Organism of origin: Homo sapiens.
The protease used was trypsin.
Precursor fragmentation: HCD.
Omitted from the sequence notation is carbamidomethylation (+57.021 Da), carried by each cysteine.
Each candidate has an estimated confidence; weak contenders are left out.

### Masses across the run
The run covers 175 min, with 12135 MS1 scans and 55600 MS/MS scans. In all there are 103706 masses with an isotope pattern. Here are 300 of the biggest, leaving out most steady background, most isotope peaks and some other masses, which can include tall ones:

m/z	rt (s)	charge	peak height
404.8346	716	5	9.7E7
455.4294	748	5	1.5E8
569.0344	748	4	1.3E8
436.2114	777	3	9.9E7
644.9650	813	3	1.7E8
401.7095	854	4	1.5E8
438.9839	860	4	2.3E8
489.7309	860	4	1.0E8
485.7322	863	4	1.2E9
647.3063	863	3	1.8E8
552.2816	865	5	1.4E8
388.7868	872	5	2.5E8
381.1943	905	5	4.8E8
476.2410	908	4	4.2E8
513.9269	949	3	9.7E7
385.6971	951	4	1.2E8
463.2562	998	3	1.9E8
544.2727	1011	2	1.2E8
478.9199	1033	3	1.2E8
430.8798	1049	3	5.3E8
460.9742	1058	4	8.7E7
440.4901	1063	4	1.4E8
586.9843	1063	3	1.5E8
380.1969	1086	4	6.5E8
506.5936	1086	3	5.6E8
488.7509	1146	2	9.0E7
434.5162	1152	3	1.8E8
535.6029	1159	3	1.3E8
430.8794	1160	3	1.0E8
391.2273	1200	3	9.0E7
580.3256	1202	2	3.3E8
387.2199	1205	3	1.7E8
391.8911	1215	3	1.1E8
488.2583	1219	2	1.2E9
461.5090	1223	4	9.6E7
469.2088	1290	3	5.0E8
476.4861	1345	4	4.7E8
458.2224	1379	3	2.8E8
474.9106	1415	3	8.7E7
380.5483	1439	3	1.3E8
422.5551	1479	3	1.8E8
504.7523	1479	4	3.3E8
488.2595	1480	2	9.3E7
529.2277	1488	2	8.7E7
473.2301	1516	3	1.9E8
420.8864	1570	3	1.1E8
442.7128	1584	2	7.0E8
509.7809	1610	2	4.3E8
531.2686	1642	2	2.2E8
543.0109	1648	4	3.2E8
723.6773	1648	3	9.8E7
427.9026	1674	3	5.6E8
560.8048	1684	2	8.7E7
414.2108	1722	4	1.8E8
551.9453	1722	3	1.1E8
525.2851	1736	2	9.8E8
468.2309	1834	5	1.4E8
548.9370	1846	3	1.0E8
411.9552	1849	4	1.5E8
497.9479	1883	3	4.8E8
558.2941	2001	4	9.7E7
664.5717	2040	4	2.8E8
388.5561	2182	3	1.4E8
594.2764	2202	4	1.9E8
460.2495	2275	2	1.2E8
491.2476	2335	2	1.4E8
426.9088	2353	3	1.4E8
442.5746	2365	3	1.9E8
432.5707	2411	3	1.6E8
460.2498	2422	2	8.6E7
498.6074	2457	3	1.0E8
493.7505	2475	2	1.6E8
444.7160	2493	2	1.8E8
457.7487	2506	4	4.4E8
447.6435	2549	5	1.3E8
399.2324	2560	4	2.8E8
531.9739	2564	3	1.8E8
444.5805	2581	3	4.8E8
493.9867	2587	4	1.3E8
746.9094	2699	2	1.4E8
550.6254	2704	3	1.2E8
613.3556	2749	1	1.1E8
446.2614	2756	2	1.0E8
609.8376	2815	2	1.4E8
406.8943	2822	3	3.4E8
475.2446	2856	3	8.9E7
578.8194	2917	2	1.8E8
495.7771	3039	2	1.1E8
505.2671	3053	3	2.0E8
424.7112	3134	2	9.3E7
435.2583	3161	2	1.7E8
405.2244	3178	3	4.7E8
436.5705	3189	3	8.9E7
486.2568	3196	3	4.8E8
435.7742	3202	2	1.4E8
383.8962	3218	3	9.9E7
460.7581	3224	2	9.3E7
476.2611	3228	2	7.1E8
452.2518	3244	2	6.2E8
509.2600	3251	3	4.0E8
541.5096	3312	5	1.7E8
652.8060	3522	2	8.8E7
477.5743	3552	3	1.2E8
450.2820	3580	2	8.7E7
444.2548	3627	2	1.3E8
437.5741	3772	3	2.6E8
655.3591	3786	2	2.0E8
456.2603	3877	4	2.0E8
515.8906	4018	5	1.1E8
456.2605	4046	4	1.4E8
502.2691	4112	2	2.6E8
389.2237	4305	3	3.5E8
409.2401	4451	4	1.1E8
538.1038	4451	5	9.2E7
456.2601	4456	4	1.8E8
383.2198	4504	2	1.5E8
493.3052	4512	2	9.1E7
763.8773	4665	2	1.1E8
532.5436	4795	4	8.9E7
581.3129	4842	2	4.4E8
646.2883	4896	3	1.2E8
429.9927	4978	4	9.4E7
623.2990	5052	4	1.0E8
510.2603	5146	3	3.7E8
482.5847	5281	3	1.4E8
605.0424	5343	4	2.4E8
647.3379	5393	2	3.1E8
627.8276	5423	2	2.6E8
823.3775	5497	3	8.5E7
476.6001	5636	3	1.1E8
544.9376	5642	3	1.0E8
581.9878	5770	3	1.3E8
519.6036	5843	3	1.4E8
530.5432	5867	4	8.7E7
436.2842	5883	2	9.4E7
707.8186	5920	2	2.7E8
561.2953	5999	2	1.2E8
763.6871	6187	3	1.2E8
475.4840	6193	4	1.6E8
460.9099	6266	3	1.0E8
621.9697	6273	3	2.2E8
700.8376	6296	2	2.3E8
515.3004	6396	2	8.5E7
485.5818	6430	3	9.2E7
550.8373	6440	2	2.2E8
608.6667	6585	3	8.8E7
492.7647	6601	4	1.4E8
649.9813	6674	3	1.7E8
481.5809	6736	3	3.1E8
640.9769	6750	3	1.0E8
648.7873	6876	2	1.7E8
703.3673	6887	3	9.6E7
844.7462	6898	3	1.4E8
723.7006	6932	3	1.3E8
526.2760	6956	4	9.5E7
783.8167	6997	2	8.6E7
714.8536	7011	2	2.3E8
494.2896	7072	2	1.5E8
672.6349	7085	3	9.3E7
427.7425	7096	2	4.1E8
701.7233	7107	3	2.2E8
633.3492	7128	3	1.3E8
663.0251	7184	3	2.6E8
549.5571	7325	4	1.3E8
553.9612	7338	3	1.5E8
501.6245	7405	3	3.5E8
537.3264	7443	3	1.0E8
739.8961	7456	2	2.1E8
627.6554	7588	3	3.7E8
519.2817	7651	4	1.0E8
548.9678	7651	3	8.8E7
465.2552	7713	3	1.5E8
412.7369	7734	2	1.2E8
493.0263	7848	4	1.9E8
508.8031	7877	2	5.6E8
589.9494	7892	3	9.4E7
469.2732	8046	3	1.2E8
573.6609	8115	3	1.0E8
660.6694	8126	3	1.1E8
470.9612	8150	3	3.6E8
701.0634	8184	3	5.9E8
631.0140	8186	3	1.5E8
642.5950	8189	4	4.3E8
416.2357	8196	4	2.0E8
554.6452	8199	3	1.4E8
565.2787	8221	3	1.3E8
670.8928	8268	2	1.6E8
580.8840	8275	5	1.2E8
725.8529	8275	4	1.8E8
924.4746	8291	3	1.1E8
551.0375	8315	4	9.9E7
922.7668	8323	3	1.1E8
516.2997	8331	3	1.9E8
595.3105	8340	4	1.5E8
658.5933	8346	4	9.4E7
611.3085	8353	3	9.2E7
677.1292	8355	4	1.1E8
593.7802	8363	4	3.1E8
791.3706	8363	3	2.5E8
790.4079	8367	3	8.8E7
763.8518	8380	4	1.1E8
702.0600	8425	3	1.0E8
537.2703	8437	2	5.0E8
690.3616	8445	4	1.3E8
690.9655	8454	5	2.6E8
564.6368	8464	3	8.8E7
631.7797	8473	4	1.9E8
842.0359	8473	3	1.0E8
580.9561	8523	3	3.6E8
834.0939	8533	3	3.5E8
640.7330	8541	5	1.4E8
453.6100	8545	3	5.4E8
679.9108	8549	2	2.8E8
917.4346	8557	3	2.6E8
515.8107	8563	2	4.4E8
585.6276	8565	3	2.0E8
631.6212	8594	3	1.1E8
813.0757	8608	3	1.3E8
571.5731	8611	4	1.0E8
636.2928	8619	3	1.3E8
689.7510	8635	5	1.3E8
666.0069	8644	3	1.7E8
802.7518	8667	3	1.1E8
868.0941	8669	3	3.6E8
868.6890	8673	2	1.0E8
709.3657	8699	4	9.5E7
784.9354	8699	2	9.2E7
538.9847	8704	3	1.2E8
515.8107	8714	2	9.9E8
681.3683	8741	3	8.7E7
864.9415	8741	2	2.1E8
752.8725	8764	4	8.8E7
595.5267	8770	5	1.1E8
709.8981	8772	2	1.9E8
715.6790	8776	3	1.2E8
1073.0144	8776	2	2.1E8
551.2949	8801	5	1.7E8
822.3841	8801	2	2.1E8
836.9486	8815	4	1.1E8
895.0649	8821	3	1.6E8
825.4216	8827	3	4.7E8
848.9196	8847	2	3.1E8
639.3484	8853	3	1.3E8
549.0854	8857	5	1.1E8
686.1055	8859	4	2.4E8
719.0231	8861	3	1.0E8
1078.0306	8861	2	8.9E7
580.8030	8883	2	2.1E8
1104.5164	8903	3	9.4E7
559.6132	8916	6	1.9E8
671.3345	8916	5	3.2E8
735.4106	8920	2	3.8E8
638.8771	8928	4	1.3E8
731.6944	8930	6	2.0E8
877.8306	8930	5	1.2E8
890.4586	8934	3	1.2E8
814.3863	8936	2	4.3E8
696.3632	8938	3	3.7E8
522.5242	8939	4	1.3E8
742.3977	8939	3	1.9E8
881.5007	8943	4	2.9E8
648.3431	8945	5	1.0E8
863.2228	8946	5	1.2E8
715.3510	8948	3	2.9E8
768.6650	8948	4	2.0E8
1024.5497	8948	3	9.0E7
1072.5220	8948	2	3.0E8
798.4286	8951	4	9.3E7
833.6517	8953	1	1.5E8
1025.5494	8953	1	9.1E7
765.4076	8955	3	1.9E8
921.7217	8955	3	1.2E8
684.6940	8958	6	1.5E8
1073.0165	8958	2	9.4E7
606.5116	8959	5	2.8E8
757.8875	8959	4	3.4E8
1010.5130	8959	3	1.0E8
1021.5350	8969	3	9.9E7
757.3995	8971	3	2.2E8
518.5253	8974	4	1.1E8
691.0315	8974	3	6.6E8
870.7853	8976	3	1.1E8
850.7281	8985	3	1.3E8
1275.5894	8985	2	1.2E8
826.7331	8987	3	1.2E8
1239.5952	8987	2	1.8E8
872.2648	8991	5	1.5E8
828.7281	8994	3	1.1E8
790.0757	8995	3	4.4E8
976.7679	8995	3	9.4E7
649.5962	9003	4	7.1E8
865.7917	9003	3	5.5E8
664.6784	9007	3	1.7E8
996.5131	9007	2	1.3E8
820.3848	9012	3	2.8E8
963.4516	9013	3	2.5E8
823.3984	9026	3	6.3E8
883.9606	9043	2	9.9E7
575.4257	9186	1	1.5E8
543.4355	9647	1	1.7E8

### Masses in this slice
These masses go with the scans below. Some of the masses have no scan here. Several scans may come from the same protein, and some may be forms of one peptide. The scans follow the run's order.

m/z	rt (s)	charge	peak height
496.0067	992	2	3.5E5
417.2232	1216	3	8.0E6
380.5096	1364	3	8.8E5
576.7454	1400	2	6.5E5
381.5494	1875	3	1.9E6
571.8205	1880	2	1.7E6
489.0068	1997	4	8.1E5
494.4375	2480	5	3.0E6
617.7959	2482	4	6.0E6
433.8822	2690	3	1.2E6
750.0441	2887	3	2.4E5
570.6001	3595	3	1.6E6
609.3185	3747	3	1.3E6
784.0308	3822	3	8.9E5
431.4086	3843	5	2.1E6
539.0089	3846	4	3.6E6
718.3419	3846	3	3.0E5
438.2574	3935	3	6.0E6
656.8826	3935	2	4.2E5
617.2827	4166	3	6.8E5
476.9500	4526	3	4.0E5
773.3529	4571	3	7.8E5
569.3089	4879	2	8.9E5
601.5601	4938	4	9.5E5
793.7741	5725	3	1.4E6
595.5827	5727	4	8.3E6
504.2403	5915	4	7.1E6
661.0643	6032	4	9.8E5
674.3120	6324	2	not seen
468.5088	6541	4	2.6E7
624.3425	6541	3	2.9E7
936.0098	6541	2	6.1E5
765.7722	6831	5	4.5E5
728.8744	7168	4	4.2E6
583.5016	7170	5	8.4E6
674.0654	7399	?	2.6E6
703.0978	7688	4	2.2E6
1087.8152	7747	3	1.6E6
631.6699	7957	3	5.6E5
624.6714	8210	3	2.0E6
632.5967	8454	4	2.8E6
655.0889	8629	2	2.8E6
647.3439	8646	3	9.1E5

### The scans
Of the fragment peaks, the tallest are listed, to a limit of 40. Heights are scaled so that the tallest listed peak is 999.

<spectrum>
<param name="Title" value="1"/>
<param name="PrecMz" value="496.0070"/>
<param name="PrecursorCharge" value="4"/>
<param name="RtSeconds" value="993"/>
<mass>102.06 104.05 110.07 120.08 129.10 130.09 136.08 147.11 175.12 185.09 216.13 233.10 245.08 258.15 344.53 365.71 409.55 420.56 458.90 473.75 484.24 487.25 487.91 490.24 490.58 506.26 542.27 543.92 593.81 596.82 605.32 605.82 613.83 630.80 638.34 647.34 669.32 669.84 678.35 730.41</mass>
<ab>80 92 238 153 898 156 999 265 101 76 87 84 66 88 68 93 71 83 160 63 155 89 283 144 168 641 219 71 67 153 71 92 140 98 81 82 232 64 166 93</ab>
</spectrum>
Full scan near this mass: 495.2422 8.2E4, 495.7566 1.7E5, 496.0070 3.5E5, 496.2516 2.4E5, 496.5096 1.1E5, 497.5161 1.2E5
Peptide call: KSPVGKSPPSTGSTYGSSQK at M+1 [0.90]
Matched peaks: 129.10 y1-H2O, 130.09 y1-NH3, 136.08 immonium Y, 147.11 y1, 216.13 b2, 258.15 y2-NH3, 506.26 y5, 596.82 b13-H2O^2, 605.82 b13^2, 647.34 b14-H2O^2, 669.32 y6

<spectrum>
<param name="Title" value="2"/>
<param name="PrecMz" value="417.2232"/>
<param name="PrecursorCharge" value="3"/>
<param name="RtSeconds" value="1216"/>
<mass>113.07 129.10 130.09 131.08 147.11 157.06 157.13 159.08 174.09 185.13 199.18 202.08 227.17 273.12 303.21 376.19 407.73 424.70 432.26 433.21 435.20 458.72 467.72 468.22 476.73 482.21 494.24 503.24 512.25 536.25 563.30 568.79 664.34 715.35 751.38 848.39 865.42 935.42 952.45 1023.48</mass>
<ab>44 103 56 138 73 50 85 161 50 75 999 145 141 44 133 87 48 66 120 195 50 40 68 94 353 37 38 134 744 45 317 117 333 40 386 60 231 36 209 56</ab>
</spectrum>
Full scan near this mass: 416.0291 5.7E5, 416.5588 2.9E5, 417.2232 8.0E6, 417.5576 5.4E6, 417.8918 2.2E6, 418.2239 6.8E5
Peptide call: LIASNSTMERK [0.99]
Matched peaks: 129.10 y1-H2O, 130.09 y1-NH3, 131.08 int(AS-CO), 147.11 y1, 157.13 int(IA-CO), 159.08 int(AS), 174.09 int(SN-CO), 185.13 int(IA), 199.18 a2, 202.08 int(SN), 227.17 b2, 273.12 int(ASN), 303.21 y2, 376.19 y6^2, 424.70 y7-NH3^2, 432.26 y3, 433.21 y7^2, 467.72 y8-H2O^2, 468.22 y8-NH3^2, 476.73 y8^2, 503.24 y9-H2O^2, 512.25 y9^2, 563.30 y4, 568.79 y10^2, 664.34 y5, 751.38 y6, 848.39 y7-NH3, 865.42 y7, 935.42 y8-NH3, 952.45 y8, 1023.48 y9

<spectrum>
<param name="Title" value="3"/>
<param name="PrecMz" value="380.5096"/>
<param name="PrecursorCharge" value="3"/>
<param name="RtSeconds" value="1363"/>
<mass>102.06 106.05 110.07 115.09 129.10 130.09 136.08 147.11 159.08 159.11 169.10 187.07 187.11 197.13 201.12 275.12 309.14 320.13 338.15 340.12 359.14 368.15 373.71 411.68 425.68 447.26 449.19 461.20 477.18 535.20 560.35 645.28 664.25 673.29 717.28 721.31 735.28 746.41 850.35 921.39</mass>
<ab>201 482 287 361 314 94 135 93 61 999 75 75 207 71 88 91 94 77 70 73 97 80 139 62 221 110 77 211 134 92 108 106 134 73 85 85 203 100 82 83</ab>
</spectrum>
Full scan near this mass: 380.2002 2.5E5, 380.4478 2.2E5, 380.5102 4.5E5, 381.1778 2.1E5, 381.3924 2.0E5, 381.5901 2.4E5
Peptide call: SVEMHHEALS [0.99]
Matched peaks: 102.06 immonium E, 106.05 y1, 110.07 immonium H, 159.11 a2, 169.10 b2-H2O, 187.11 b2, 201.12 y2-H2O, 275.12 int(HH), 320.13 int(HEA-H2O), 338.15 int(HEA), 425.68 b7^2, 461.20 b8^2, 535.20 int(EMHH), 721.31 b6, 850.35 b7, 921.39 b8

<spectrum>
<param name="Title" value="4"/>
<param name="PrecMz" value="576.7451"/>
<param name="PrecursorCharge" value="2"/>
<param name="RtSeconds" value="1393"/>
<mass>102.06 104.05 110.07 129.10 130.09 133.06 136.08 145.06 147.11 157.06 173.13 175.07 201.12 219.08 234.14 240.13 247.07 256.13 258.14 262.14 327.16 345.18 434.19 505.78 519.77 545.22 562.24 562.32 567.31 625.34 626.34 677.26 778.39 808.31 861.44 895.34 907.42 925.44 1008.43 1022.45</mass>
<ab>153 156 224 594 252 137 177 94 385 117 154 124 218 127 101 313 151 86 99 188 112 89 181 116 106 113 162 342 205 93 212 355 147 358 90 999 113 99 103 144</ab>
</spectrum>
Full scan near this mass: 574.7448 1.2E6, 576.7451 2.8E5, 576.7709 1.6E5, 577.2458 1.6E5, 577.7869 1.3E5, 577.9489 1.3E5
Peptide call: GSLSMDQGDDK [0.99]
Matched peaks: 104.05 immonium M, 129.10 y1-H2O, 130.09 y1-NH3, 145.06 b2, 147.11 y1, 173.13 int(SL-CO), 201.12 int(SL), 219.08 int(SM), 240.13 b3-H2O, 247.07 int(MD), 258.14 b3, 262.14 y2, 327.16 b4-H2O, 345.18 b4, 434.19 y4, 545.22 y5-NH3, 562.24 y5, 808.31 y7, 895.34 y8, 1008.43 y9

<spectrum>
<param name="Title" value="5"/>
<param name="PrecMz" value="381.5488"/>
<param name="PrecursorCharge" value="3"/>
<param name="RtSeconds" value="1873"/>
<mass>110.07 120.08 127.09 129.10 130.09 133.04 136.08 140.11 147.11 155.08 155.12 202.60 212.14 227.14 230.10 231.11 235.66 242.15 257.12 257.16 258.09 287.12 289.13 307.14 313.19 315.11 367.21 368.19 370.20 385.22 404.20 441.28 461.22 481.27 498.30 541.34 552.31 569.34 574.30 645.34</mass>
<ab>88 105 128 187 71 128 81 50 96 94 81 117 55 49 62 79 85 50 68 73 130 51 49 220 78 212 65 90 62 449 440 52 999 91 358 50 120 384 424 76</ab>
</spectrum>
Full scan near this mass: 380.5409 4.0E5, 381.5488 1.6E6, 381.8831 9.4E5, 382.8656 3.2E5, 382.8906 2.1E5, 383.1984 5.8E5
Peptide call: KQQLAIGPCK [0.99]
Matched peaks: 120.08 b2-H2O^2, 127.09 int(GP-CO), 129.10 y1-H2O, 130.09 y1-NH3, 133.04 immonium C(cam), 147.11 y1, 155.08 int(GP), 202.60 y3^2, 230.10 int(PC-CO), 231.11 y4^2, 242.15 int(QL), 257.12 int(QQ), 257.16 b2, 258.09 int(PC), 289.13 y2-H2O, 307.14 y2, 313.19 int(QLA), 315.11 int(GPC), 367.21 b3-H2O, 368.19 b3-NH3, 370.20 int(QQL), 385.22 b3, 404.20 y3, 461.22 y4, 481.27 b4-NH3, 498.30 b4, 541.34 a5, 552.31 b5-NH3, 569.34 b5, 574.30 y5, 645.34 y6

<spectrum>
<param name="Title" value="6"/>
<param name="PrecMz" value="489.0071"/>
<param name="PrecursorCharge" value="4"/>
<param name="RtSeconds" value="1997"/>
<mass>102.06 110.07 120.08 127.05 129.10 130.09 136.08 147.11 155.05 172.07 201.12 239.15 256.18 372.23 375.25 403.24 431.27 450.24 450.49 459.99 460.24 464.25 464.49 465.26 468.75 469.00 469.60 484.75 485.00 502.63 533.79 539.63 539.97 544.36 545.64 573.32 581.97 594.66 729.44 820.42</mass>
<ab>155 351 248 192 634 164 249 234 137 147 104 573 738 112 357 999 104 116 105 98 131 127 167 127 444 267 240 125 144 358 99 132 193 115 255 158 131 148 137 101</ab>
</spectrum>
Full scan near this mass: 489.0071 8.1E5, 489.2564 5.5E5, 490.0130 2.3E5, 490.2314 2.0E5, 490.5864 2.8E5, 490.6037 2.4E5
Peptide call: GNM[Oxidation]EVARIHAENAIRQK [0.99]
Matched peaks: 102.06 immonium E, 110.07 immonium H, 129.10 y1-H2O, 130.09 y1-NH3, 147.11 y1, 155.05 b2-NH3, 172.07 b2, 431.27 y3, 465.26 y8^2, 469.60 y12^3, 484.75 precursor-NH3^4, 485.00 precursor-NH3^4 isotope, 502.63 y13^3, 533.79 y9^2, 544.36 y4, 545.64 y14^3, 594.66 y15^3, 729.44 y6

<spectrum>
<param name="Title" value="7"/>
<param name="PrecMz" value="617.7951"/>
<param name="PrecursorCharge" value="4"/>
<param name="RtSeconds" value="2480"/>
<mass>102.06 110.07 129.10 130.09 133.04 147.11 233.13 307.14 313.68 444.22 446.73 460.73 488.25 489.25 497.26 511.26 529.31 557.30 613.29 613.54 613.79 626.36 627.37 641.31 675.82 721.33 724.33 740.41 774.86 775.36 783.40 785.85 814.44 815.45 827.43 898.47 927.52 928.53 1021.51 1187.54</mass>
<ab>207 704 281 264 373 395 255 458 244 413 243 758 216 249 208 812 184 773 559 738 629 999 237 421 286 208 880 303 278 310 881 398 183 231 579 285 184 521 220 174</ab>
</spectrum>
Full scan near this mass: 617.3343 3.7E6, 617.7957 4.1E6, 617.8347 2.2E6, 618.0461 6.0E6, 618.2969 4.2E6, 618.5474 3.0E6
Peptide call: RSEALPEHTPYCEASNPRPEK [0.99]
Matched peaks: 102.06 immonium E, 110.07 immonium H, 129.10 y1-H2O, 130.09 y1-NH3, 133.04 immonium C(cam), 147.11 y1, 313.68 y5^2, 444.22 b4, 460.73 b8^2, 511.26 b9^2, 529.31 y4, 557.30 b5, 613.29 precursor-H2O^4, 613.54 precursor-NH3^4, 613.79 precursor-NH3^4 isotope, 626.36 y5, 641.31 b11^2, 721.33 b12^2, 724.33 y12^2, 740.41 y6, 774.86 y13^2, 775.36 y13^2 isotope, 783.40 b7, 785.85 b13^2, 827.43 y7, 898.47 y8, 1021.51 b9, 1187.54 y10

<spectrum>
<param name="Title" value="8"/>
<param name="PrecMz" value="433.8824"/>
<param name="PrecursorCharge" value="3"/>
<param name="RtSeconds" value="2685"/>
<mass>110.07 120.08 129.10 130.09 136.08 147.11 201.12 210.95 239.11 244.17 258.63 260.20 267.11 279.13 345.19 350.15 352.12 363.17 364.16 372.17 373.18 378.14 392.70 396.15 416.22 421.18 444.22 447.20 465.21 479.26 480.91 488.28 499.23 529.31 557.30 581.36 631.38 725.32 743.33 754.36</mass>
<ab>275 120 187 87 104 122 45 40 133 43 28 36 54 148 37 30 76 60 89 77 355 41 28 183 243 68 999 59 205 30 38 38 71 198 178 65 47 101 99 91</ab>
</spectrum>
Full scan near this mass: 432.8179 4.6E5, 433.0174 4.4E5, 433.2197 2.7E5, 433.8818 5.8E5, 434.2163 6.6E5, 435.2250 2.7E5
Peptide call: RSEALPEHTPY [0.75]; or another sequence or form [0.25]
Matched peaks: 110.07 immonium H, 136.08 immonium Y, 239.11 int(HT), 267.11 int(EH), 279.13 y2, 345.19 a3, 363.17 y6-H2O^2, 364.16 int(PEH), 372.17 y6^2, 373.18 b3, 416.22 a4, 444.22 b4, 465.21 int(PEHT), 499.23 y4-H2O, 529.31 a5, 557.30 b5, 725.32 y6-H2O, 743.33 y6

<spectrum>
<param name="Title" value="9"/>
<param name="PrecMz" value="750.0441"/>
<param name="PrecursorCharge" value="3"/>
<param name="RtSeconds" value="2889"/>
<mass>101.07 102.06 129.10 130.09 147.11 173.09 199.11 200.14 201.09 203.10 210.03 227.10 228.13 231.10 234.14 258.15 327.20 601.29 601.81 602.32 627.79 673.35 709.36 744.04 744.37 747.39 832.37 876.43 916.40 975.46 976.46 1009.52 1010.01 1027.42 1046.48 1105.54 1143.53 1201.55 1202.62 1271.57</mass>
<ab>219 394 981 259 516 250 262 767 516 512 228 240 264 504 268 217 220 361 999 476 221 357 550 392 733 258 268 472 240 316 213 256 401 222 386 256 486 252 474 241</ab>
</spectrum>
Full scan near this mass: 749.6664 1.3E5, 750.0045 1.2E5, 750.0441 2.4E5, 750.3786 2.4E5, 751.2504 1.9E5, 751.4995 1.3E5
Peptide call: TETQEKN[Deamidated]TLPTKETIEQEK [0.75]; or TETQ[Deamidated]EKNTLPTKETIEQEK [0.10]; or another sequence or form [0.15]
The fragments leave the site open.
Matched peaks (best match): 101.07 immonium Q, 102.06 immonium E, 129.10 y1-H2O, 130.09 y1-NH3, 147.11 y1, 203.10 a2, 231.10 b2, 258.15 y2-H2O, 327.20 int(PTK), 744.04 precursor-H2O^3, 744.37 precursor-NH3^3, 747.39 y6, 832.37 b7, 876.43 y7, 1009.52 y17^2, 1010.01 y17^2 isotope, 1202.62 y10

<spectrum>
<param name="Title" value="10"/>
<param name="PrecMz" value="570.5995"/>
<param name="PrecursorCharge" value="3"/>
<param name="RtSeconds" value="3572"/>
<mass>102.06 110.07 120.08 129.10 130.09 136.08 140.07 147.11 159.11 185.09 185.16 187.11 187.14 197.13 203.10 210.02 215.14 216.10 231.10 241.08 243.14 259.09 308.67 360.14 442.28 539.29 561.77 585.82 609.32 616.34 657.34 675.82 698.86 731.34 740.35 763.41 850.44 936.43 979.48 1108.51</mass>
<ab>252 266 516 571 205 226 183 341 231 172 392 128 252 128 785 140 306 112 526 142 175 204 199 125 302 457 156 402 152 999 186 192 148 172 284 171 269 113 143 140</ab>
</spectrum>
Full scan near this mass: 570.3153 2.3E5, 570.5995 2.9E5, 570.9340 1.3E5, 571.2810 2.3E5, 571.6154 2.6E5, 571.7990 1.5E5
Peptide call: TEELEEESFPERSK [0.99]
Matched peaks: 102.06 immonium E, 120.08 immonium F, 129.10 y1-H2O, 130.09 y1-NH3, 147.11 y1, 203.10 a2, 215.14 int(EL-CO), 231.10 b2, 241.08 int(EE-H2O), 243.14 int(EL), 259.09 int(EE), 308.67 y5^2, 360.14 b3, 616.34 y5, 675.82 y11^2, 731.34 y12-H2O^2, 740.35 y12^2, 763.41 y6, 850.44 y7, 979.48 y8, 1108.51 y9

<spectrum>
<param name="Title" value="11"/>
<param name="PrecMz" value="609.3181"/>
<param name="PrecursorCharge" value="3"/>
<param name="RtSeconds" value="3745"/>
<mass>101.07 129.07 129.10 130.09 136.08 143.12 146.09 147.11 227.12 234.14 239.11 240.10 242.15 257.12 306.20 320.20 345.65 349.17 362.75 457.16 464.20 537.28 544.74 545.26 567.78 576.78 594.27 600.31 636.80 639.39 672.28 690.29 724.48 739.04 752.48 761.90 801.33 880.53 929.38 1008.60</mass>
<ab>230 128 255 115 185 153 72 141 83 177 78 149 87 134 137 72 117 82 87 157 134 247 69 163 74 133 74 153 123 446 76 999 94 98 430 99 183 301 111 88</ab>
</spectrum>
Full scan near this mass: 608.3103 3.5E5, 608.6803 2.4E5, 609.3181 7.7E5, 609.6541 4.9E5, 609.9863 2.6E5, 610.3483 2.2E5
Peptide call: GLQRALLQQQPEDDSK [0.99]
Matched peaks: 101.07 immonium Q, 129.10 y1-H2O, 130.09 y1-NH3, 143.12 a2, 147.11 y1, 234.14 y2, 242.15 int(LQ), 257.12 int(QQ), 320.20 b6^2, 345.65 y6^2, 349.17 y3, 457.16 int(PEDD), 464.20 y4, 639.39 b6, 672.28 y6-H2O, 690.29 y6, 724.48 a7, 752.48 b7, 801.33 y7-NH3, 880.53 b8, 929.38 y8-NH3, 1008.60 b9

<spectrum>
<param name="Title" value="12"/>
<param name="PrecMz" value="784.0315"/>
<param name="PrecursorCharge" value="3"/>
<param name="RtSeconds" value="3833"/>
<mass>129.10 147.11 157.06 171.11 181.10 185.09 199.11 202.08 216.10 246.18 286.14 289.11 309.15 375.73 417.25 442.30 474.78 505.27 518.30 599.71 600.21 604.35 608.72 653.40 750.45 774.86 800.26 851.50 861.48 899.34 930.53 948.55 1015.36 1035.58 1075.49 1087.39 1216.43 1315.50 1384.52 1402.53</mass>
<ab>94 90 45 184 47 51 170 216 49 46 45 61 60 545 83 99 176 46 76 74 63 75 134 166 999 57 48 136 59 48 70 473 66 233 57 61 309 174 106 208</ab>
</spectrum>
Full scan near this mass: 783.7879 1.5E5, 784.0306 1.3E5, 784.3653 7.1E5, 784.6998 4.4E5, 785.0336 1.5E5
Peptide call: SNSQSDSHDEEVSPTPPNPVVK [0.99]
Matched peaks: 129.10 y1-H2O, 147.11 y1, 171.11 int(PT-CO), 181.10 int(PT-H2O), 185.09 int(SP), 199.11 int(PT), 202.08 b2, 216.10 int(SQ), 246.18 y2, 286.14 int(SPT), 289.11 b3, 309.15 int(PPN), 375.73 y7^2, 417.25 y8-H2O^2, 442.30 y4, 474.78 y9^2, 505.27 int(PPNPV), 518.30 y10^2, 599.71 b11-H2O^2, 600.21 b11-NH3^2, 604.35 int(PPNPVV), 608.72 b11^2, 653.40 y6, 750.45 y7, 851.50 y8, 930.53 y9-H2O, 948.55 y9, 1035.58 y10, 1087.39 b10, 1216.43 b11, 1315.50 b12, 1384.52 b13-H2O, 1402.53 b13

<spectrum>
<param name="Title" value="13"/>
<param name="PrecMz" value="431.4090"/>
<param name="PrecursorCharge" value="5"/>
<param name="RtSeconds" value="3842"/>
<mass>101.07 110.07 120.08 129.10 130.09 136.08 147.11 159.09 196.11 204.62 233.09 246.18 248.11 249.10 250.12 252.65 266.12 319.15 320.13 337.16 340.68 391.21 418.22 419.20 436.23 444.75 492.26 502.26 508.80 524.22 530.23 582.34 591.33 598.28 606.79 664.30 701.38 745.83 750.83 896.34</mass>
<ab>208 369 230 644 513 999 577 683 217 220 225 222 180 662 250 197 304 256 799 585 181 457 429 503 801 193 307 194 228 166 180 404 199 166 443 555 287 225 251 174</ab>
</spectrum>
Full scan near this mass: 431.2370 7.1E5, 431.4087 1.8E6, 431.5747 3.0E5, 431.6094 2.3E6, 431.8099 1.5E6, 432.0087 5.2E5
Peptide call: QHAVINYDQDRDEHWVK [0.99]
Matched peaks: 101.07 a1, 110.07 immonium H, 129.10 y1-H2O, 130.09 y1-NH3, 136.08 immonium Y, 147.11 y1, 159.09 immonium W, 246.18 y2, 248.11 b2-H2O, 249.10 b2-NH3, 266.12 b2, 319.15 b3-H2O, 320.13 b3-NH3, 337.16 b3, 340.68 y5-H2O^2, 418.22 b4-H2O, 419.20 b4-NH3, 436.23 b4, 598.28 y9-NH3^2, 606.79 y9^2, 664.30 y10^2, 745.83 y11^2

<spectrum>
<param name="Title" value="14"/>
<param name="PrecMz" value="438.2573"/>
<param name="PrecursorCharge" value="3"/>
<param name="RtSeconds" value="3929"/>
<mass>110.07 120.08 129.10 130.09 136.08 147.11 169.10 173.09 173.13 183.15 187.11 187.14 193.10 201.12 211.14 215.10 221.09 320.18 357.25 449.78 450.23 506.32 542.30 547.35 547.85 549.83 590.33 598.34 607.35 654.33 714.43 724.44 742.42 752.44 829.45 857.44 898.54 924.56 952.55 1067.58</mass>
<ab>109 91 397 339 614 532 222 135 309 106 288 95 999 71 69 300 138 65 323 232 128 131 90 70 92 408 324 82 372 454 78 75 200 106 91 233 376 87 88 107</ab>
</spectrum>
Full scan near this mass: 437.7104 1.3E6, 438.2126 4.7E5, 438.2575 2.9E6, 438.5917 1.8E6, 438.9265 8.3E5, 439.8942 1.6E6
Peptide call: VDSIGSGRAIPIK [0.99]
Matched peaks: 129.10 y1-H2O, 130.09 y1-NH3, 147.11 y1, 187.11 a2, 215.10 b2, 357.25 y3, 449.78 y9^2, 506.32 y10^2, 549.83 y11^2, 598.34 y12-H2O^2, 607.35 y12^2, 898.54 y9

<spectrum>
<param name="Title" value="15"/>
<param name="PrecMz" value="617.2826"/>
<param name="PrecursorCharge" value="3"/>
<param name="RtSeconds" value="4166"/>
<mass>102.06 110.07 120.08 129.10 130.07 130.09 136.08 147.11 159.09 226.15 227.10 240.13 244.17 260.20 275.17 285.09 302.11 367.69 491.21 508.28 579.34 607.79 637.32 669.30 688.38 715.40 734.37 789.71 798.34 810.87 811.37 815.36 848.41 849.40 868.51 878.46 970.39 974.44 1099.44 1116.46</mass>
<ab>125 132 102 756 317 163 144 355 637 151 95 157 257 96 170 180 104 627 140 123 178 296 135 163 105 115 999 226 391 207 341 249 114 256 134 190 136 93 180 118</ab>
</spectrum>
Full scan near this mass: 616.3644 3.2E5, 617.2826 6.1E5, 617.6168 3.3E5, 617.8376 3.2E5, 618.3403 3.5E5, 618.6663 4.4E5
Peptide call: R[Deamidated]NREEEWDPEYTPK [0.85]; or another sequence or form [0.15]
Matched peaks: 102.06 immonium E, 129.10 y1-H2O, 130.09 y1-NH3, 136.08 immonium Y, 147.11 y1, 159.09 immonium W, 226.15 y2-H2O, 227.10 int(PE), 244.17 y2, 302.11 int(WD), 367.69 y6^2, 491.21 int(PEYT), 508.28 y4, 637.32 y5, 669.30 b5-NH3, 734.37 y6, 798.34 b6-NH3, 815.36 b6, 849.40 y7, 1099.44 b8-NH3, 1116.46 b8

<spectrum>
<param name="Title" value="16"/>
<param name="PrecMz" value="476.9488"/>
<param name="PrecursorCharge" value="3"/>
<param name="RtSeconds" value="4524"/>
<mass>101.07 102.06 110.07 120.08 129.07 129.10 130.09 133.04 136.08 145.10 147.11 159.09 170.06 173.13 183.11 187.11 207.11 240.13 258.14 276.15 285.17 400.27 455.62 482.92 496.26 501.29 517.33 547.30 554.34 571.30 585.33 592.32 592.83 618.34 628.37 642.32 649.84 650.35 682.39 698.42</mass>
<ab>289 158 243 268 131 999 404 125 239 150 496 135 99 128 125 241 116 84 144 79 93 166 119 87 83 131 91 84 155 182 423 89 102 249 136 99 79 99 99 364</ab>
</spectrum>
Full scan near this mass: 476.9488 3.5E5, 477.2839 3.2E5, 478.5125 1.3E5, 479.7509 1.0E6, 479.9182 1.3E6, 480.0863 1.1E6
Peptide call: LSRLDILAM[Oxidation]PRK [0.99]
Matched peaks: 129.10 y1-H2O, 130.09 y1-NH3, 147.11 y1, 173.13 a2, 183.11 b2-H2O, 400.27 y3, 455.62 precursor-CH4SO^3, 547.30 y4, 554.34 y5-CH4SO, 585.33 b5, 618.34 y5, 698.42 b6

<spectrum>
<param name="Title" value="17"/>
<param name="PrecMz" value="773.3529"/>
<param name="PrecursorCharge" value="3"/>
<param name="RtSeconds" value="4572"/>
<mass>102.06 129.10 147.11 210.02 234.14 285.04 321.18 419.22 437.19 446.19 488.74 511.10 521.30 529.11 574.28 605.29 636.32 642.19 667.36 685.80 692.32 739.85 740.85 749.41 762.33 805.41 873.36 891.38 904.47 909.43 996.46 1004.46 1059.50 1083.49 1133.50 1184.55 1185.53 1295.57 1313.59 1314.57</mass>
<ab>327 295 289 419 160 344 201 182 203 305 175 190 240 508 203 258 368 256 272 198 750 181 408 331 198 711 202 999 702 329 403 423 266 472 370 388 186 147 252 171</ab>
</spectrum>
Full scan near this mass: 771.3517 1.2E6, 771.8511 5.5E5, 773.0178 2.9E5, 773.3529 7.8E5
Peptide call: ESSRSSQEIETSSCLDSLSSK at M+1 [0.99]
Matched peaks: 102.06 a1, 129.10 y1-H2O, 147.11 y1, 234.14 y2, 321.18 y3, 437.19 b8-H2O^2, 446.19 b8^2, 521.30 y5, 636.32 y6, 749.41 y7, 762.33 b7, 873.36 b8-H2O, 891.38 b8, 909.43 y8, 996.46 y9, 1004.46 b9, 1083.49 y10, 1133.50 b10, 1184.55 y11, 1295.57 y12-H2O, 1313.59 y12

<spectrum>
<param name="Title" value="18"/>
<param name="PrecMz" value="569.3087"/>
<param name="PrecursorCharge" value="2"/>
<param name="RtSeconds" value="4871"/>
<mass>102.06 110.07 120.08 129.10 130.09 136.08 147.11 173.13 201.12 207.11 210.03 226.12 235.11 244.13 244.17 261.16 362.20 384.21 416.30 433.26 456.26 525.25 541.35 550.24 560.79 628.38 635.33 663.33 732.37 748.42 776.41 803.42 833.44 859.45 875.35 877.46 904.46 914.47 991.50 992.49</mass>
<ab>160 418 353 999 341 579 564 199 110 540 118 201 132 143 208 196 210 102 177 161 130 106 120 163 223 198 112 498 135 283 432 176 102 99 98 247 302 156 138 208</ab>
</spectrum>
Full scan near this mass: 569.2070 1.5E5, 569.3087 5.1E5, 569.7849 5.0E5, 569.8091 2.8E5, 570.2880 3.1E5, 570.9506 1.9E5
Peptide call: RDFMLITNK [0.99]
Matched peaks: 120.08 immonium F, 129.10 y1-H2O, 130.09 y1-NH3, 147.11 y1, 244.13 y2-NH3, 261.16 y2, 362.20 y3, 550.24 b4, 560.79 precursor-NH3^2, 635.33 a5, 663.33 b5, 748.42 a6, 776.41 b6, 859.45 b7-H2O, 877.46 b7, 991.50 b8

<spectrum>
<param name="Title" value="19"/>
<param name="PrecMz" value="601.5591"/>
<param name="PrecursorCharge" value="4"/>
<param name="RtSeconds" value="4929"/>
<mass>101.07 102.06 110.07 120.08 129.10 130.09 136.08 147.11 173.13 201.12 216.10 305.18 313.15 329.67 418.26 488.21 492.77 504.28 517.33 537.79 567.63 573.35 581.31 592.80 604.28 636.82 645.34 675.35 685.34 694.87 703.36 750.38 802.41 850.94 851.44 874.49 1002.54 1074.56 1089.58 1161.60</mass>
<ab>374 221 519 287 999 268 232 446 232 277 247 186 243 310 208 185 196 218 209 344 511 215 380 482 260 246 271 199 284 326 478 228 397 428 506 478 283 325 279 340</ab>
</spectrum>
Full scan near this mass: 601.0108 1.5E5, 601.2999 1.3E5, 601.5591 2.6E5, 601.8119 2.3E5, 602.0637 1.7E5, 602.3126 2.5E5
Peptide call: GPHSPQVPSQVQSPMTSRLNAGK [0.90]
Matched peaks: 101.07 immonium Q, 110.07 immonium H, 129.10 y1-H2O, 130.09 y1-NH3, 147.11 y1, 216.10 int(SQ), 313.15 int(SPQ), 537.79 y10^2, 567.63 y16^3, 581.31 y11^2, 604.28 b6, 636.82 y12-NH3^2, 645.34 y12^2, 675.35 a7, 685.34 b7-H2O, 694.87 y13^2, 703.36 b7, 750.38 y21^3, 802.41 y15^2, 850.94 y16^2, 851.44 y16^2 isotope, 1074.56 y10, 1161.60 y11

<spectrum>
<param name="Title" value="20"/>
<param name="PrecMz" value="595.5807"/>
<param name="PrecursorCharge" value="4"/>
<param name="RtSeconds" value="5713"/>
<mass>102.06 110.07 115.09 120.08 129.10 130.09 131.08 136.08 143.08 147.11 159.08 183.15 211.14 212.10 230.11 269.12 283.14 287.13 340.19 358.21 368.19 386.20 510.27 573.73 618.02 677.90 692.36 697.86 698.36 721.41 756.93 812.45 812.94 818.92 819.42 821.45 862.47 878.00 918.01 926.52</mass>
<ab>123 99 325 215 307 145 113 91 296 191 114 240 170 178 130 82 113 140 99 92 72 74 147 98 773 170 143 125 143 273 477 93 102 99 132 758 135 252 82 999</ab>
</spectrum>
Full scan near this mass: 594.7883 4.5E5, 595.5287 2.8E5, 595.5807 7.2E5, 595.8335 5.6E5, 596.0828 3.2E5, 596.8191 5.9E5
Peptide call: AASAAGVPLEASGEQVRLQRQIK [0.90]
Matched peaks: 102.06 immonium E, 115.09 a2, 129.10 y1-H2O, 130.09 y1-NH3, 131.08 int(AS-CO), 143.08 b2, 147.11 y1, 159.08 int(AS), 183.15 int(PL-CO), 211.14 int(PL), 212.10 b3-H2O, 230.11 b3, 283.14 b4-H2O, 287.13 int(SAAG), 510.27 b7-H2O, 618.02 y16^3, 677.90 y11^2, 721.41 y12^2, 756.93 y13^2, 812.45 y14-H2O^2, 812.94 y14-NH3^2, 821.45 y14^2, 878.00 y15^2, 918.01 y16-NH3^2, 926.52 y16^2

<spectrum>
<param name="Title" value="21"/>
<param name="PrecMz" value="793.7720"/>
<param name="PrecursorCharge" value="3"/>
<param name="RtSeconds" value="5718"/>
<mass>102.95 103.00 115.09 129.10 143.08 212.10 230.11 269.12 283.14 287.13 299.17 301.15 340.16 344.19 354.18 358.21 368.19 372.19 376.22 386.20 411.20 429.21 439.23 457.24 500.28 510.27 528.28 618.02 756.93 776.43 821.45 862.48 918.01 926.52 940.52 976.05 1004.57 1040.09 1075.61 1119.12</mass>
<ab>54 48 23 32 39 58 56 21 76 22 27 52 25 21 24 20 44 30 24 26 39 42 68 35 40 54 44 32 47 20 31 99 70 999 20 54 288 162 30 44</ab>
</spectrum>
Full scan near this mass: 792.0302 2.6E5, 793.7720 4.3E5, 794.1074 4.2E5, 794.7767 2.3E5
The same neutral mass as scan 20, at another charge and at about the same time. Recurring here: scan 20's b2, b3, y13^2, y14^2 and y16^2.
Peptide call: AASAAGVPLEASGEQVRLQRQIK [0.90]
Matched peaks: 115.09 a2, 129.10 y1-H2O, 143.08 b2, 212.10 b3-H2O, 230.11 b3, 283.14 b4-H2O, 287.13 int(SAAG), 299.17 int(AAGV), 301.15 b4, 344.19 a5, 354.18 b5-H2O, 372.19 b5, 411.20 b6-H2O, 429.21 b6, 500.28 a7, 510.27 b7-H2O, 528.28 b7, 756.93 y13^2, 821.45 y14^2, 918.01 y16-NH3^2, 926.52 y16^2, 976.05 y17^2, 1004.57 y18^2, 1040.09 y19^2, 1075.61 y20^2, 1119.12 y21^2

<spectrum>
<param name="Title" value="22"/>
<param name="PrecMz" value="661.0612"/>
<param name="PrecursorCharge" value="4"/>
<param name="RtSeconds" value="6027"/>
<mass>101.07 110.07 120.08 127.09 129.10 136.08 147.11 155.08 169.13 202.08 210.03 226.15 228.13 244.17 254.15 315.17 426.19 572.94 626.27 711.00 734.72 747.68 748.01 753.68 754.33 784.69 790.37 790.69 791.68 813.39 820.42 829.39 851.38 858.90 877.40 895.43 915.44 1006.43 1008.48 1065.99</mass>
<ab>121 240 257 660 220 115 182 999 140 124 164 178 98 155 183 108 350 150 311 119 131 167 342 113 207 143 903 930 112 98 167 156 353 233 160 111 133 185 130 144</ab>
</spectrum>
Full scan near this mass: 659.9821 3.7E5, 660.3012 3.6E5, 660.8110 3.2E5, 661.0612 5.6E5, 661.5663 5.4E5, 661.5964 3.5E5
Peptide call: GPVQQDGELHGFRAPAEPQGCSFR at M+1 [0.70]; or GPVQQ[Deamidated]DGELHGFRAPAEPQGCSFR [0.10]; or GPVQ[Deamidated]QDGELHGFRAPAEPQGCSFR [0.10]
Matched peaks (best match): 101.07 immonium Q, 110.07 immonium H, 120.08 immonium F, 127.09 a2, 155.08 b2, 226.15 a3, 228.13 int(VQ), 254.15 b3, 426.19 y7^2, 572.94 y15^3, 626.27 y5, 711.00 y19^3, 753.68 y20^3, 754.33 y6, 790.37 y14^2, 829.39 y22^3, 851.38 y7, 858.90 y15^2, 895.43 b17^2, 915.44 y16^2, 1008.48 y18^2, 1065.99 y19^2

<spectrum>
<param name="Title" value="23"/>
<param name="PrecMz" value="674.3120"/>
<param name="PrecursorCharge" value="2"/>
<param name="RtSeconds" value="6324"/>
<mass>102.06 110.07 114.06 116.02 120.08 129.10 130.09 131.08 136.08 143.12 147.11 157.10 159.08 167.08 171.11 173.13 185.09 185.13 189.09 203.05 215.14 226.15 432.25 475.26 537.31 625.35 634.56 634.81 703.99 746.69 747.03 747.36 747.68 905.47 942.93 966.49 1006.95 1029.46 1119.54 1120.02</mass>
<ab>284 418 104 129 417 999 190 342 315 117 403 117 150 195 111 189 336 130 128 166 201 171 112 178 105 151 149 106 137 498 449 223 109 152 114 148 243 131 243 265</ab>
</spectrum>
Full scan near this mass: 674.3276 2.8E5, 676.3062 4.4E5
Peptide call: no peptide assigned

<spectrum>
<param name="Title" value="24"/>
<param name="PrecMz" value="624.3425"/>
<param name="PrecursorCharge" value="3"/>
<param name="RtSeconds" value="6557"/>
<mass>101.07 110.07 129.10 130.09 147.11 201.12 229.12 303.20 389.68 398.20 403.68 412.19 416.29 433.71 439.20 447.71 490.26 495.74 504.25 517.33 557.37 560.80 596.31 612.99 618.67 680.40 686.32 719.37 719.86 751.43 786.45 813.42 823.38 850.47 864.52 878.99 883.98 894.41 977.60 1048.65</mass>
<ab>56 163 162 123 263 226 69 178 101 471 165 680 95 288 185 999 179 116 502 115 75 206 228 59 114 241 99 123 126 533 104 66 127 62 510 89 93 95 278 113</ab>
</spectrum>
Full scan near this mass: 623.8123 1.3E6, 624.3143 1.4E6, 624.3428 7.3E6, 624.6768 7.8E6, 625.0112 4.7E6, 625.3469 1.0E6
Peptide call: NGQTREHALLAYTLGVK [0.99]
Matched peaks: 101.07 immonium Q, 110.07 immonium H, 129.10 y1-H2O, 130.09 y1-NH3, 147.11 y1, 303.20 y3, 403.68 b7-NH3^2, 412.19 b7^2, 416.29 y4, 439.20 b8-NH3^2, 447.71 b8^2, 495.74 b9-NH3^2, 504.25 b9^2, 517.33 y5, 560.80 b10^2, 596.31 b11^2, 618.67 precursor-NH3^3, 680.40 y6, 686.32 b6, 719.37 b13-H2O^2, 719.86 b13-H2O^2 isotope, 751.43 y7, 786.45 y14^2, 813.42 b15^2, 823.38 b7, 850.47 y15^2, 864.52 y8, 878.99 y16^2, 894.41 b8, 977.60 y9, 1048.65 y10

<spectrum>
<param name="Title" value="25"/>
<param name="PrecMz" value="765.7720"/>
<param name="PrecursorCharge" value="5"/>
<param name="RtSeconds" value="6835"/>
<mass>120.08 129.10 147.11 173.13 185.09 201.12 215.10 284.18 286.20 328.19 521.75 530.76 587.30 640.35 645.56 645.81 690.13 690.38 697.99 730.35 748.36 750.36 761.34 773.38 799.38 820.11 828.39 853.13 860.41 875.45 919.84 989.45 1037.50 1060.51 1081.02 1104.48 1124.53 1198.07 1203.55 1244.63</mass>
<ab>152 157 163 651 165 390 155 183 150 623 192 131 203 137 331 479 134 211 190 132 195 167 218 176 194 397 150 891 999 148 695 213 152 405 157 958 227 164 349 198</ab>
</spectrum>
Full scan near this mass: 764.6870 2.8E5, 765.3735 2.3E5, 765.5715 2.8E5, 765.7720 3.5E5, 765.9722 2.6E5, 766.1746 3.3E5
Peptide call: EELHPAAPSQLAPSFSSSSSSSSGPRSFYPRQGATSK at M+2 [0.90]
Matched peaks: 120.08 immonium F, 129.10 y1-H2O, 147.11 y1, 521.75 b10-H2O^2, 530.76 b10^2, 587.30 b11^2, 730.35 b7-H2O, 748.36 b7, 860.41 y25^3, 1037.50 y20^2, 1060.51 b10, 1081.02 y21^2, 1124.53 y22^2, 1198.07 y23^2, 1244.63 b12

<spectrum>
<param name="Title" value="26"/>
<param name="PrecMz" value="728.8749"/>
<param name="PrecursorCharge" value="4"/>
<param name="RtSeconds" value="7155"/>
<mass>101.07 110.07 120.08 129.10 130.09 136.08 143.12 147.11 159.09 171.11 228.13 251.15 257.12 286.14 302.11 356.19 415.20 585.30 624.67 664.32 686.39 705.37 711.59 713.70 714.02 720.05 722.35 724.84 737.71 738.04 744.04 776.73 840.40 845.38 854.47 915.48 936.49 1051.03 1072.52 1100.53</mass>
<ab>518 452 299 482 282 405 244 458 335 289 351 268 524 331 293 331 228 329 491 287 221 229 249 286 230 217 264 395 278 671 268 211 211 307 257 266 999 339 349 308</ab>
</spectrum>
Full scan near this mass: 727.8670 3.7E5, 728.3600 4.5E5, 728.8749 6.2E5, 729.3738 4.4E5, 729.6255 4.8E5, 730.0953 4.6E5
Peptide call: VADWLVQNDPSLLHRVGPGDDRHSTK [0.60]; or another sequence or form [0.40]
Matched peaks: 101.07 immonium Q, 110.07 immonium H, 129.10 y1-H2O, 130.09 y1-NH3, 143.12 a2, 147.11 y1, 159.09 y3-H2O^2, 171.11 b2, 286.14 b3, 415.20 int(DWL), 585.30 b5, 624.67 y17^3, 776.73 y21^3, 840.40 y7-H2O, 936.49 y17^2, 1051.03 y19^2

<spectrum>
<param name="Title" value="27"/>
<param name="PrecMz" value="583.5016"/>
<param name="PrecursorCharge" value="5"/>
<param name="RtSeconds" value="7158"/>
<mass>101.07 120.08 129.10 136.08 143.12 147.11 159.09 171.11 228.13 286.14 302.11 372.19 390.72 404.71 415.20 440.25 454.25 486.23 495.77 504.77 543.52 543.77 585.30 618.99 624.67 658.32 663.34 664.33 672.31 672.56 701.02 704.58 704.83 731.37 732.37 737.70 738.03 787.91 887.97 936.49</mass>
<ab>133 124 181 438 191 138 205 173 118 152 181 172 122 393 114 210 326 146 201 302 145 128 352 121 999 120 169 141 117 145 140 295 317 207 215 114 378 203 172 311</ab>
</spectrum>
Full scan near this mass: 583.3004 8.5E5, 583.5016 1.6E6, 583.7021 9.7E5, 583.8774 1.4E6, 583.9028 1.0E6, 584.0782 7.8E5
Peptide call: VADWLVQNDPSLLHRVGPGDDRHSTK at M+1 [0.90]
Matched peaks: 101.07 immonium Q, 129.10 y1-H2O, 143.12 a2, 147.11 y1, 159.09 immonium W, 171.11 b2, 228.13 int(VQ), 286.14 b3, 302.11 int(DW), 372.19 y6^2, 415.20 int(DWL), 486.23 int(ADWL), 585.30 b5, 624.67 y17^3, 701.02 y19^3, 731.37 y13^2, 787.91 y14^2, 887.97 y16^2, 936.49 y17^2

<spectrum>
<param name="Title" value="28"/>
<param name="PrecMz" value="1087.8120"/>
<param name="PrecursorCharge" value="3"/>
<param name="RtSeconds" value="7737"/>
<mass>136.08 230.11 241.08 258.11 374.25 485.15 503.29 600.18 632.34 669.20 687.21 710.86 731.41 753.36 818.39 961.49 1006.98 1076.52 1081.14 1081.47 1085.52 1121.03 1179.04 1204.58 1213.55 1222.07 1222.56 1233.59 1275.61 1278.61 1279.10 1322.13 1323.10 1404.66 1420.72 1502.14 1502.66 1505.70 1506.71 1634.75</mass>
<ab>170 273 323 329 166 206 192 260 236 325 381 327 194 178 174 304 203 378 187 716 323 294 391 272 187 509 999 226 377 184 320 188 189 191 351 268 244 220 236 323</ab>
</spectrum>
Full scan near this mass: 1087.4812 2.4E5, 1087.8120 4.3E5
Peptide call: QEEDDSLSDAGTYTIETEAQDTEVEEARK at M+2 [0.95]
Matched peaks: 136.08 immonium Y, 230.11 a2, 241.08 b2-NH3, 258.11 b2, 374.25 y3, 485.15 b4-NH3, 503.29 y4, 600.18 b5-NH3, 632.34 y5, 687.21 b6-NH3, 731.41 y6, 753.36 y13^2, 961.49 y8, 1076.52 y9, 1081.14 precursor-H2O^3, 1081.47 precursor-NH3^3, 1085.52 y19^2, 1121.03 y20^2, 1204.58 y10, 1213.55 y22-NH3^2, 1222.07 y22^2, 1222.56 y22^2 isotope, 1275.61 y11, 1278.61 y23^2, 1279.10 y23^2 isotope, 1404.66 y12, 1505.70 y13, 1506.71 y13 isotope, 1634.75 y14

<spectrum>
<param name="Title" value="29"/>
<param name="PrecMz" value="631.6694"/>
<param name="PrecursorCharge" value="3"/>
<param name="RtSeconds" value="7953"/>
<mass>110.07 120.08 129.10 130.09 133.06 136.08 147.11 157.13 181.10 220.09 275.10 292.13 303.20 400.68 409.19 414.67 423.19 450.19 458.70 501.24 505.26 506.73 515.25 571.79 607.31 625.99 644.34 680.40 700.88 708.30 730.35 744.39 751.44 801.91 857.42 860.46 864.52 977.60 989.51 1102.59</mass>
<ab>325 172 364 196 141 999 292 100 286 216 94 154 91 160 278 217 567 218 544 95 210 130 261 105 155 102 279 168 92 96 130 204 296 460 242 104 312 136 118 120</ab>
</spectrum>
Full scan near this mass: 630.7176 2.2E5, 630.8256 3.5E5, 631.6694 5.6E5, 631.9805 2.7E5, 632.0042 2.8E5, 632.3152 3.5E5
Against scan 24, the neutral mass is about 21.98 Da heavier. Recurring here: scan 24's y1, y3, y6, y7, y8 and y9. Moved by the same mass, divided by the ion's charge: scan 24's b6 to 708.30, b7^2 to 423.19, b8^2 to 458.70, b9^2 to 515.25, b10^2 to 571.79.
Peptide call: NGQTREHALLAYTLGVK plus a sodium ion in place of a proton (+21.982 Da), site not determined [0.90]
Matched peaks: 110.07 immonium H, 129.10 y1-H2O, 130.09 y1-NH3, 136.08 immonium Y, 147.11 y1, 303.20 y3, 414.67 b7-NH3^2, 423.19 b7^2, 450.19 b8-NH3^2, 458.70 b8^2, 506.73 b9-NH3^2, 515.25 b9^2, 571.79 b10^2, 607.31 b11^2, 625.99 precursor-NH3^3, 680.40 y6, 708.30 b6, 730.35 b13-H2O^2, 751.44 y7, 864.52 y8, 977.60 y9

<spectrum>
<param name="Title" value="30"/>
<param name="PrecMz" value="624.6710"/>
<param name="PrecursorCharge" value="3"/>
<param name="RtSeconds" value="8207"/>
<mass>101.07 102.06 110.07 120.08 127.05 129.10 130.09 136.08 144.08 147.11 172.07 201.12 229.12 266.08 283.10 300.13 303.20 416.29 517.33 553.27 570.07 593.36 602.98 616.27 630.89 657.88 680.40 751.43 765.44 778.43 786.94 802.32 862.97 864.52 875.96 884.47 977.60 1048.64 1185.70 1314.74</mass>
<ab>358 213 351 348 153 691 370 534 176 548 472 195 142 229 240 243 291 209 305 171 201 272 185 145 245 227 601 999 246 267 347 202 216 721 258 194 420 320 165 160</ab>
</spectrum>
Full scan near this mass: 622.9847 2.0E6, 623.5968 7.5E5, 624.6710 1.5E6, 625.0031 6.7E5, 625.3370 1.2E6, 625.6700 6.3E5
Against scan 24, this peptide measures about 0.99 Da heavier. The peaks in common include that scan's y3, y4, y5, y6, y7, y8, y9 and y10. Shifted by that mass, divided by the ion's charge: that scan's y14^2 to 786.94.
Peptide call: NGQTR[Deamidated]EHALLAYTLGVK [0.90]
Matched peaks: 101.07 immonium Q, 102.06 immonium E, 110.07 immonium H, 129.10 y1-H2O, 130.09 y1-NH3, 136.08 immonium Y, 144.08 a2, 147.11 y1, 172.07 b2, 283.10 b3-NH3, 300.13 b3, 303.20 y3, 416.29 y4, 517.33 y5, 593.36 y11^2, 657.88 y12^2, 680.40 y6, 751.43 y7, 778.43 y14-NH3^2, 786.94 y14^2, 864.52 y8, 977.60 y9, 1048.64 y10, 1185.70 y11, 1314.74 y12

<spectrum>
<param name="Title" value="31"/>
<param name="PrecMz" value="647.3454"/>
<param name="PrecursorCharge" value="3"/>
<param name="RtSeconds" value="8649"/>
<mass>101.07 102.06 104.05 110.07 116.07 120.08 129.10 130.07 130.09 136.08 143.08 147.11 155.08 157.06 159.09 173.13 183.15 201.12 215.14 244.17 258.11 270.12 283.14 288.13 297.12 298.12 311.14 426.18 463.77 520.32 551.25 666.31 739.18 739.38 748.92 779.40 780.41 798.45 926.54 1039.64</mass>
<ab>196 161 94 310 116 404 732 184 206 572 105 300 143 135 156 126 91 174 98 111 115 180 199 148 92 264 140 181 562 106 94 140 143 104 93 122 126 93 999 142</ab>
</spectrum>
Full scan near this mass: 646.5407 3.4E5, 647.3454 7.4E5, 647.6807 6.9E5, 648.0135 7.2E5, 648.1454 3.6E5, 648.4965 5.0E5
Peptide call: EWQEQSIIPNLARIDK [0.90]
Matched peaks: 101.07 immonium Q, 102.06 a1, 129.10 y1-H2O, 130.09 y1-NH3, 147.11 y1, 159.09 immonium W, 288.13 a2, 298.12 b2-H2O, 426.18 b3-H2O, 463.77 y8^2, 520.32 y9^2, 748.92 y13^2, 926.54 y8

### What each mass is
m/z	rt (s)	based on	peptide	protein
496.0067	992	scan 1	KSPVGKSPPSTGSTYGSSQK at M+1	THRAP3
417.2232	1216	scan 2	LIASNSTMERK	ACTL6B
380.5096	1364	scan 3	SVEMHHEALS	EEF1A1 (or a close relative)
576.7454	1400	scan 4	GSLSMDQGDDK	SIPA1L1
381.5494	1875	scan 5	KQQLAIGPCK	AGAP3
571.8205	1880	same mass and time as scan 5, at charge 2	KQQLAIGPCK	AGAP3
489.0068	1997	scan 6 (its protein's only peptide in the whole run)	GNM[Oxidation]EVARIHAENAIRQK	CHMP1B (rests on one peptide)
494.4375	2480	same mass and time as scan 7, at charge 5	RSEALPEHTPYCEASNPRPEK	CEP170B
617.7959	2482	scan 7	RSEALPEHTPYCEASNPRPEK	CEP170B
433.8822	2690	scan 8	RSEALPEHTPY (uncertain)	CEP170B, if the peptide is right
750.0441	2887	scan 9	TETQEKN[Deamidated]TLPTKETIEQEK (site uncertain)	TMSB10
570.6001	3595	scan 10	TEELEEESFPERSK	THRAP3
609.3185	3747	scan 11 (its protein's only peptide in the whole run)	GLQRALLQQQPEDDSK	SRP68 (rests on one peptide)
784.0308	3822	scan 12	SNSQSDSHDEEVSPTPPNPVVK	PRKAR1B
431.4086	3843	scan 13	QHAVINYDQDRDEHWVK	CEP170B
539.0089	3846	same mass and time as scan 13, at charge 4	QHAVINYDQDRDEHWVK	CEP170B
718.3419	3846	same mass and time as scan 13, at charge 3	QHAVINYDQDRDEHWVK	CEP170B
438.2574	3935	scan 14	VDSIGSGRAIPIK	AGAP3
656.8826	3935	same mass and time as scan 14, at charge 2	VDSIGSGRAIPIK	AGAP3
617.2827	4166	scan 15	R[Deamidated]NREEEWDPEYTPK	THRAP3
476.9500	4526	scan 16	LSRLDILAM[Oxidation]PRK	CEP170B
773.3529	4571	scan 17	ESSRSSQEIETSSCLDSLSSK at M+1	SIPA1L1
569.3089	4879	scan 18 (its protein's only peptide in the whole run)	RDFMLITNK	CHURC1 (rests on one peptide)
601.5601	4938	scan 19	GPHSPQVPSQVQSPMTSRLNAGK	SIPA1L1
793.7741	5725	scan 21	AASAAGVPLEASGEQVRLQRQIK	CEP170B
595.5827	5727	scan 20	AASAAGVPLEASGEQVRLQRQIK	CEP170B
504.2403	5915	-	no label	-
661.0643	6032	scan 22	GPVQQDGELHGFRAPAEPQGCSFR at M+1 (modification uncertain)	CEP170B
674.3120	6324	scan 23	no label	-
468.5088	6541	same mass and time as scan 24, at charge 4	NGQTREHALLAYTLGVK	EEF1A1 (or a close relative)
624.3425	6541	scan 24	NGQTREHALLAYTLGVK	EEF1A1 (or a close relative)
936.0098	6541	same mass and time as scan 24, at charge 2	NGQTREHALLAYTLGVK	EEF1A1 (or a close relative)
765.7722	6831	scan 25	EELHPAAPSQLAPSFSSSSSSSSGPRSFYPRQGATSK at M+2	SIPA1L1
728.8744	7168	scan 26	VADWLVQNDPSLLHRVGPGDDRHSTK (uncertain)	CEP170B, if the peptide is right
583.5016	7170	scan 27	VADWLVQNDPSLLHRVGPGDDRHSTK at M+1	CEP170B
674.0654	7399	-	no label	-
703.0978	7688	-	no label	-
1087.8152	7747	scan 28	QEEDDSLSDAGTYTIETEAQDTEVEEARK at M+2	CEP170B
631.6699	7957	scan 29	NGQTREHALLAYTLGVK with a sodium ion in place of a proton (+21.982 Da) (unlocalised)	EEF1A1 (or a close relative)
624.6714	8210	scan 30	NGQTR[Deamidated]EHALLAYTLGVK	EEF1A1 (or a close relative)
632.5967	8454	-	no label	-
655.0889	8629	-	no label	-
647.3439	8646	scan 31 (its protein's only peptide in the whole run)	EWQEQSIIPNLARIDK	NIPSNAP3B (rests on one peptide)

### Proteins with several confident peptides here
- Scans 1, 10 and 15: 3 peptides of Thyroid hormone receptor-associated protein 3 (THRAP3, Q9Y2W1). These scans cover residues 314-333, 487-500 and 863-876 of its 955 residues.
- Scans 3, 24, 29 and 30: 2 peptides of Elongation factor 1-alpha 1 (EEF1A1, P68104). These scans cover residues 130-146 and 291-300 of its 462 residues. Each could also come from a close relative.
- Scans 4, 17, 19 and 25: 4 peptides of Signal-induced proliferation-associated 1-like protein 1 (SIPA1L1, O43166). These scans cover residues 92-112, 396-406, 1075-1097 and 1446-1482 of its 1804 residues.
- Scans 5 and 14: 2 peptides of Arf-GAP with GTPase, ANK repeat and PH domain-containing protein 3 (AGAP3, Q96P47). These scans cover residues 255-264 and 358-370 of its 875 residues.
- Scans 7, 13, 16, 20, 21, 22, 27 and 28: 7 peptides of Centrosomal protein of 170 kDa protein B (CEP170B, Q9Y4F5). These scans cover residues 42-58, 130-150, 197-220, 314-339, 369-391, 558-586 and 1164-1175 of its 1589 residues. Scans 8 and 26 may belong here too.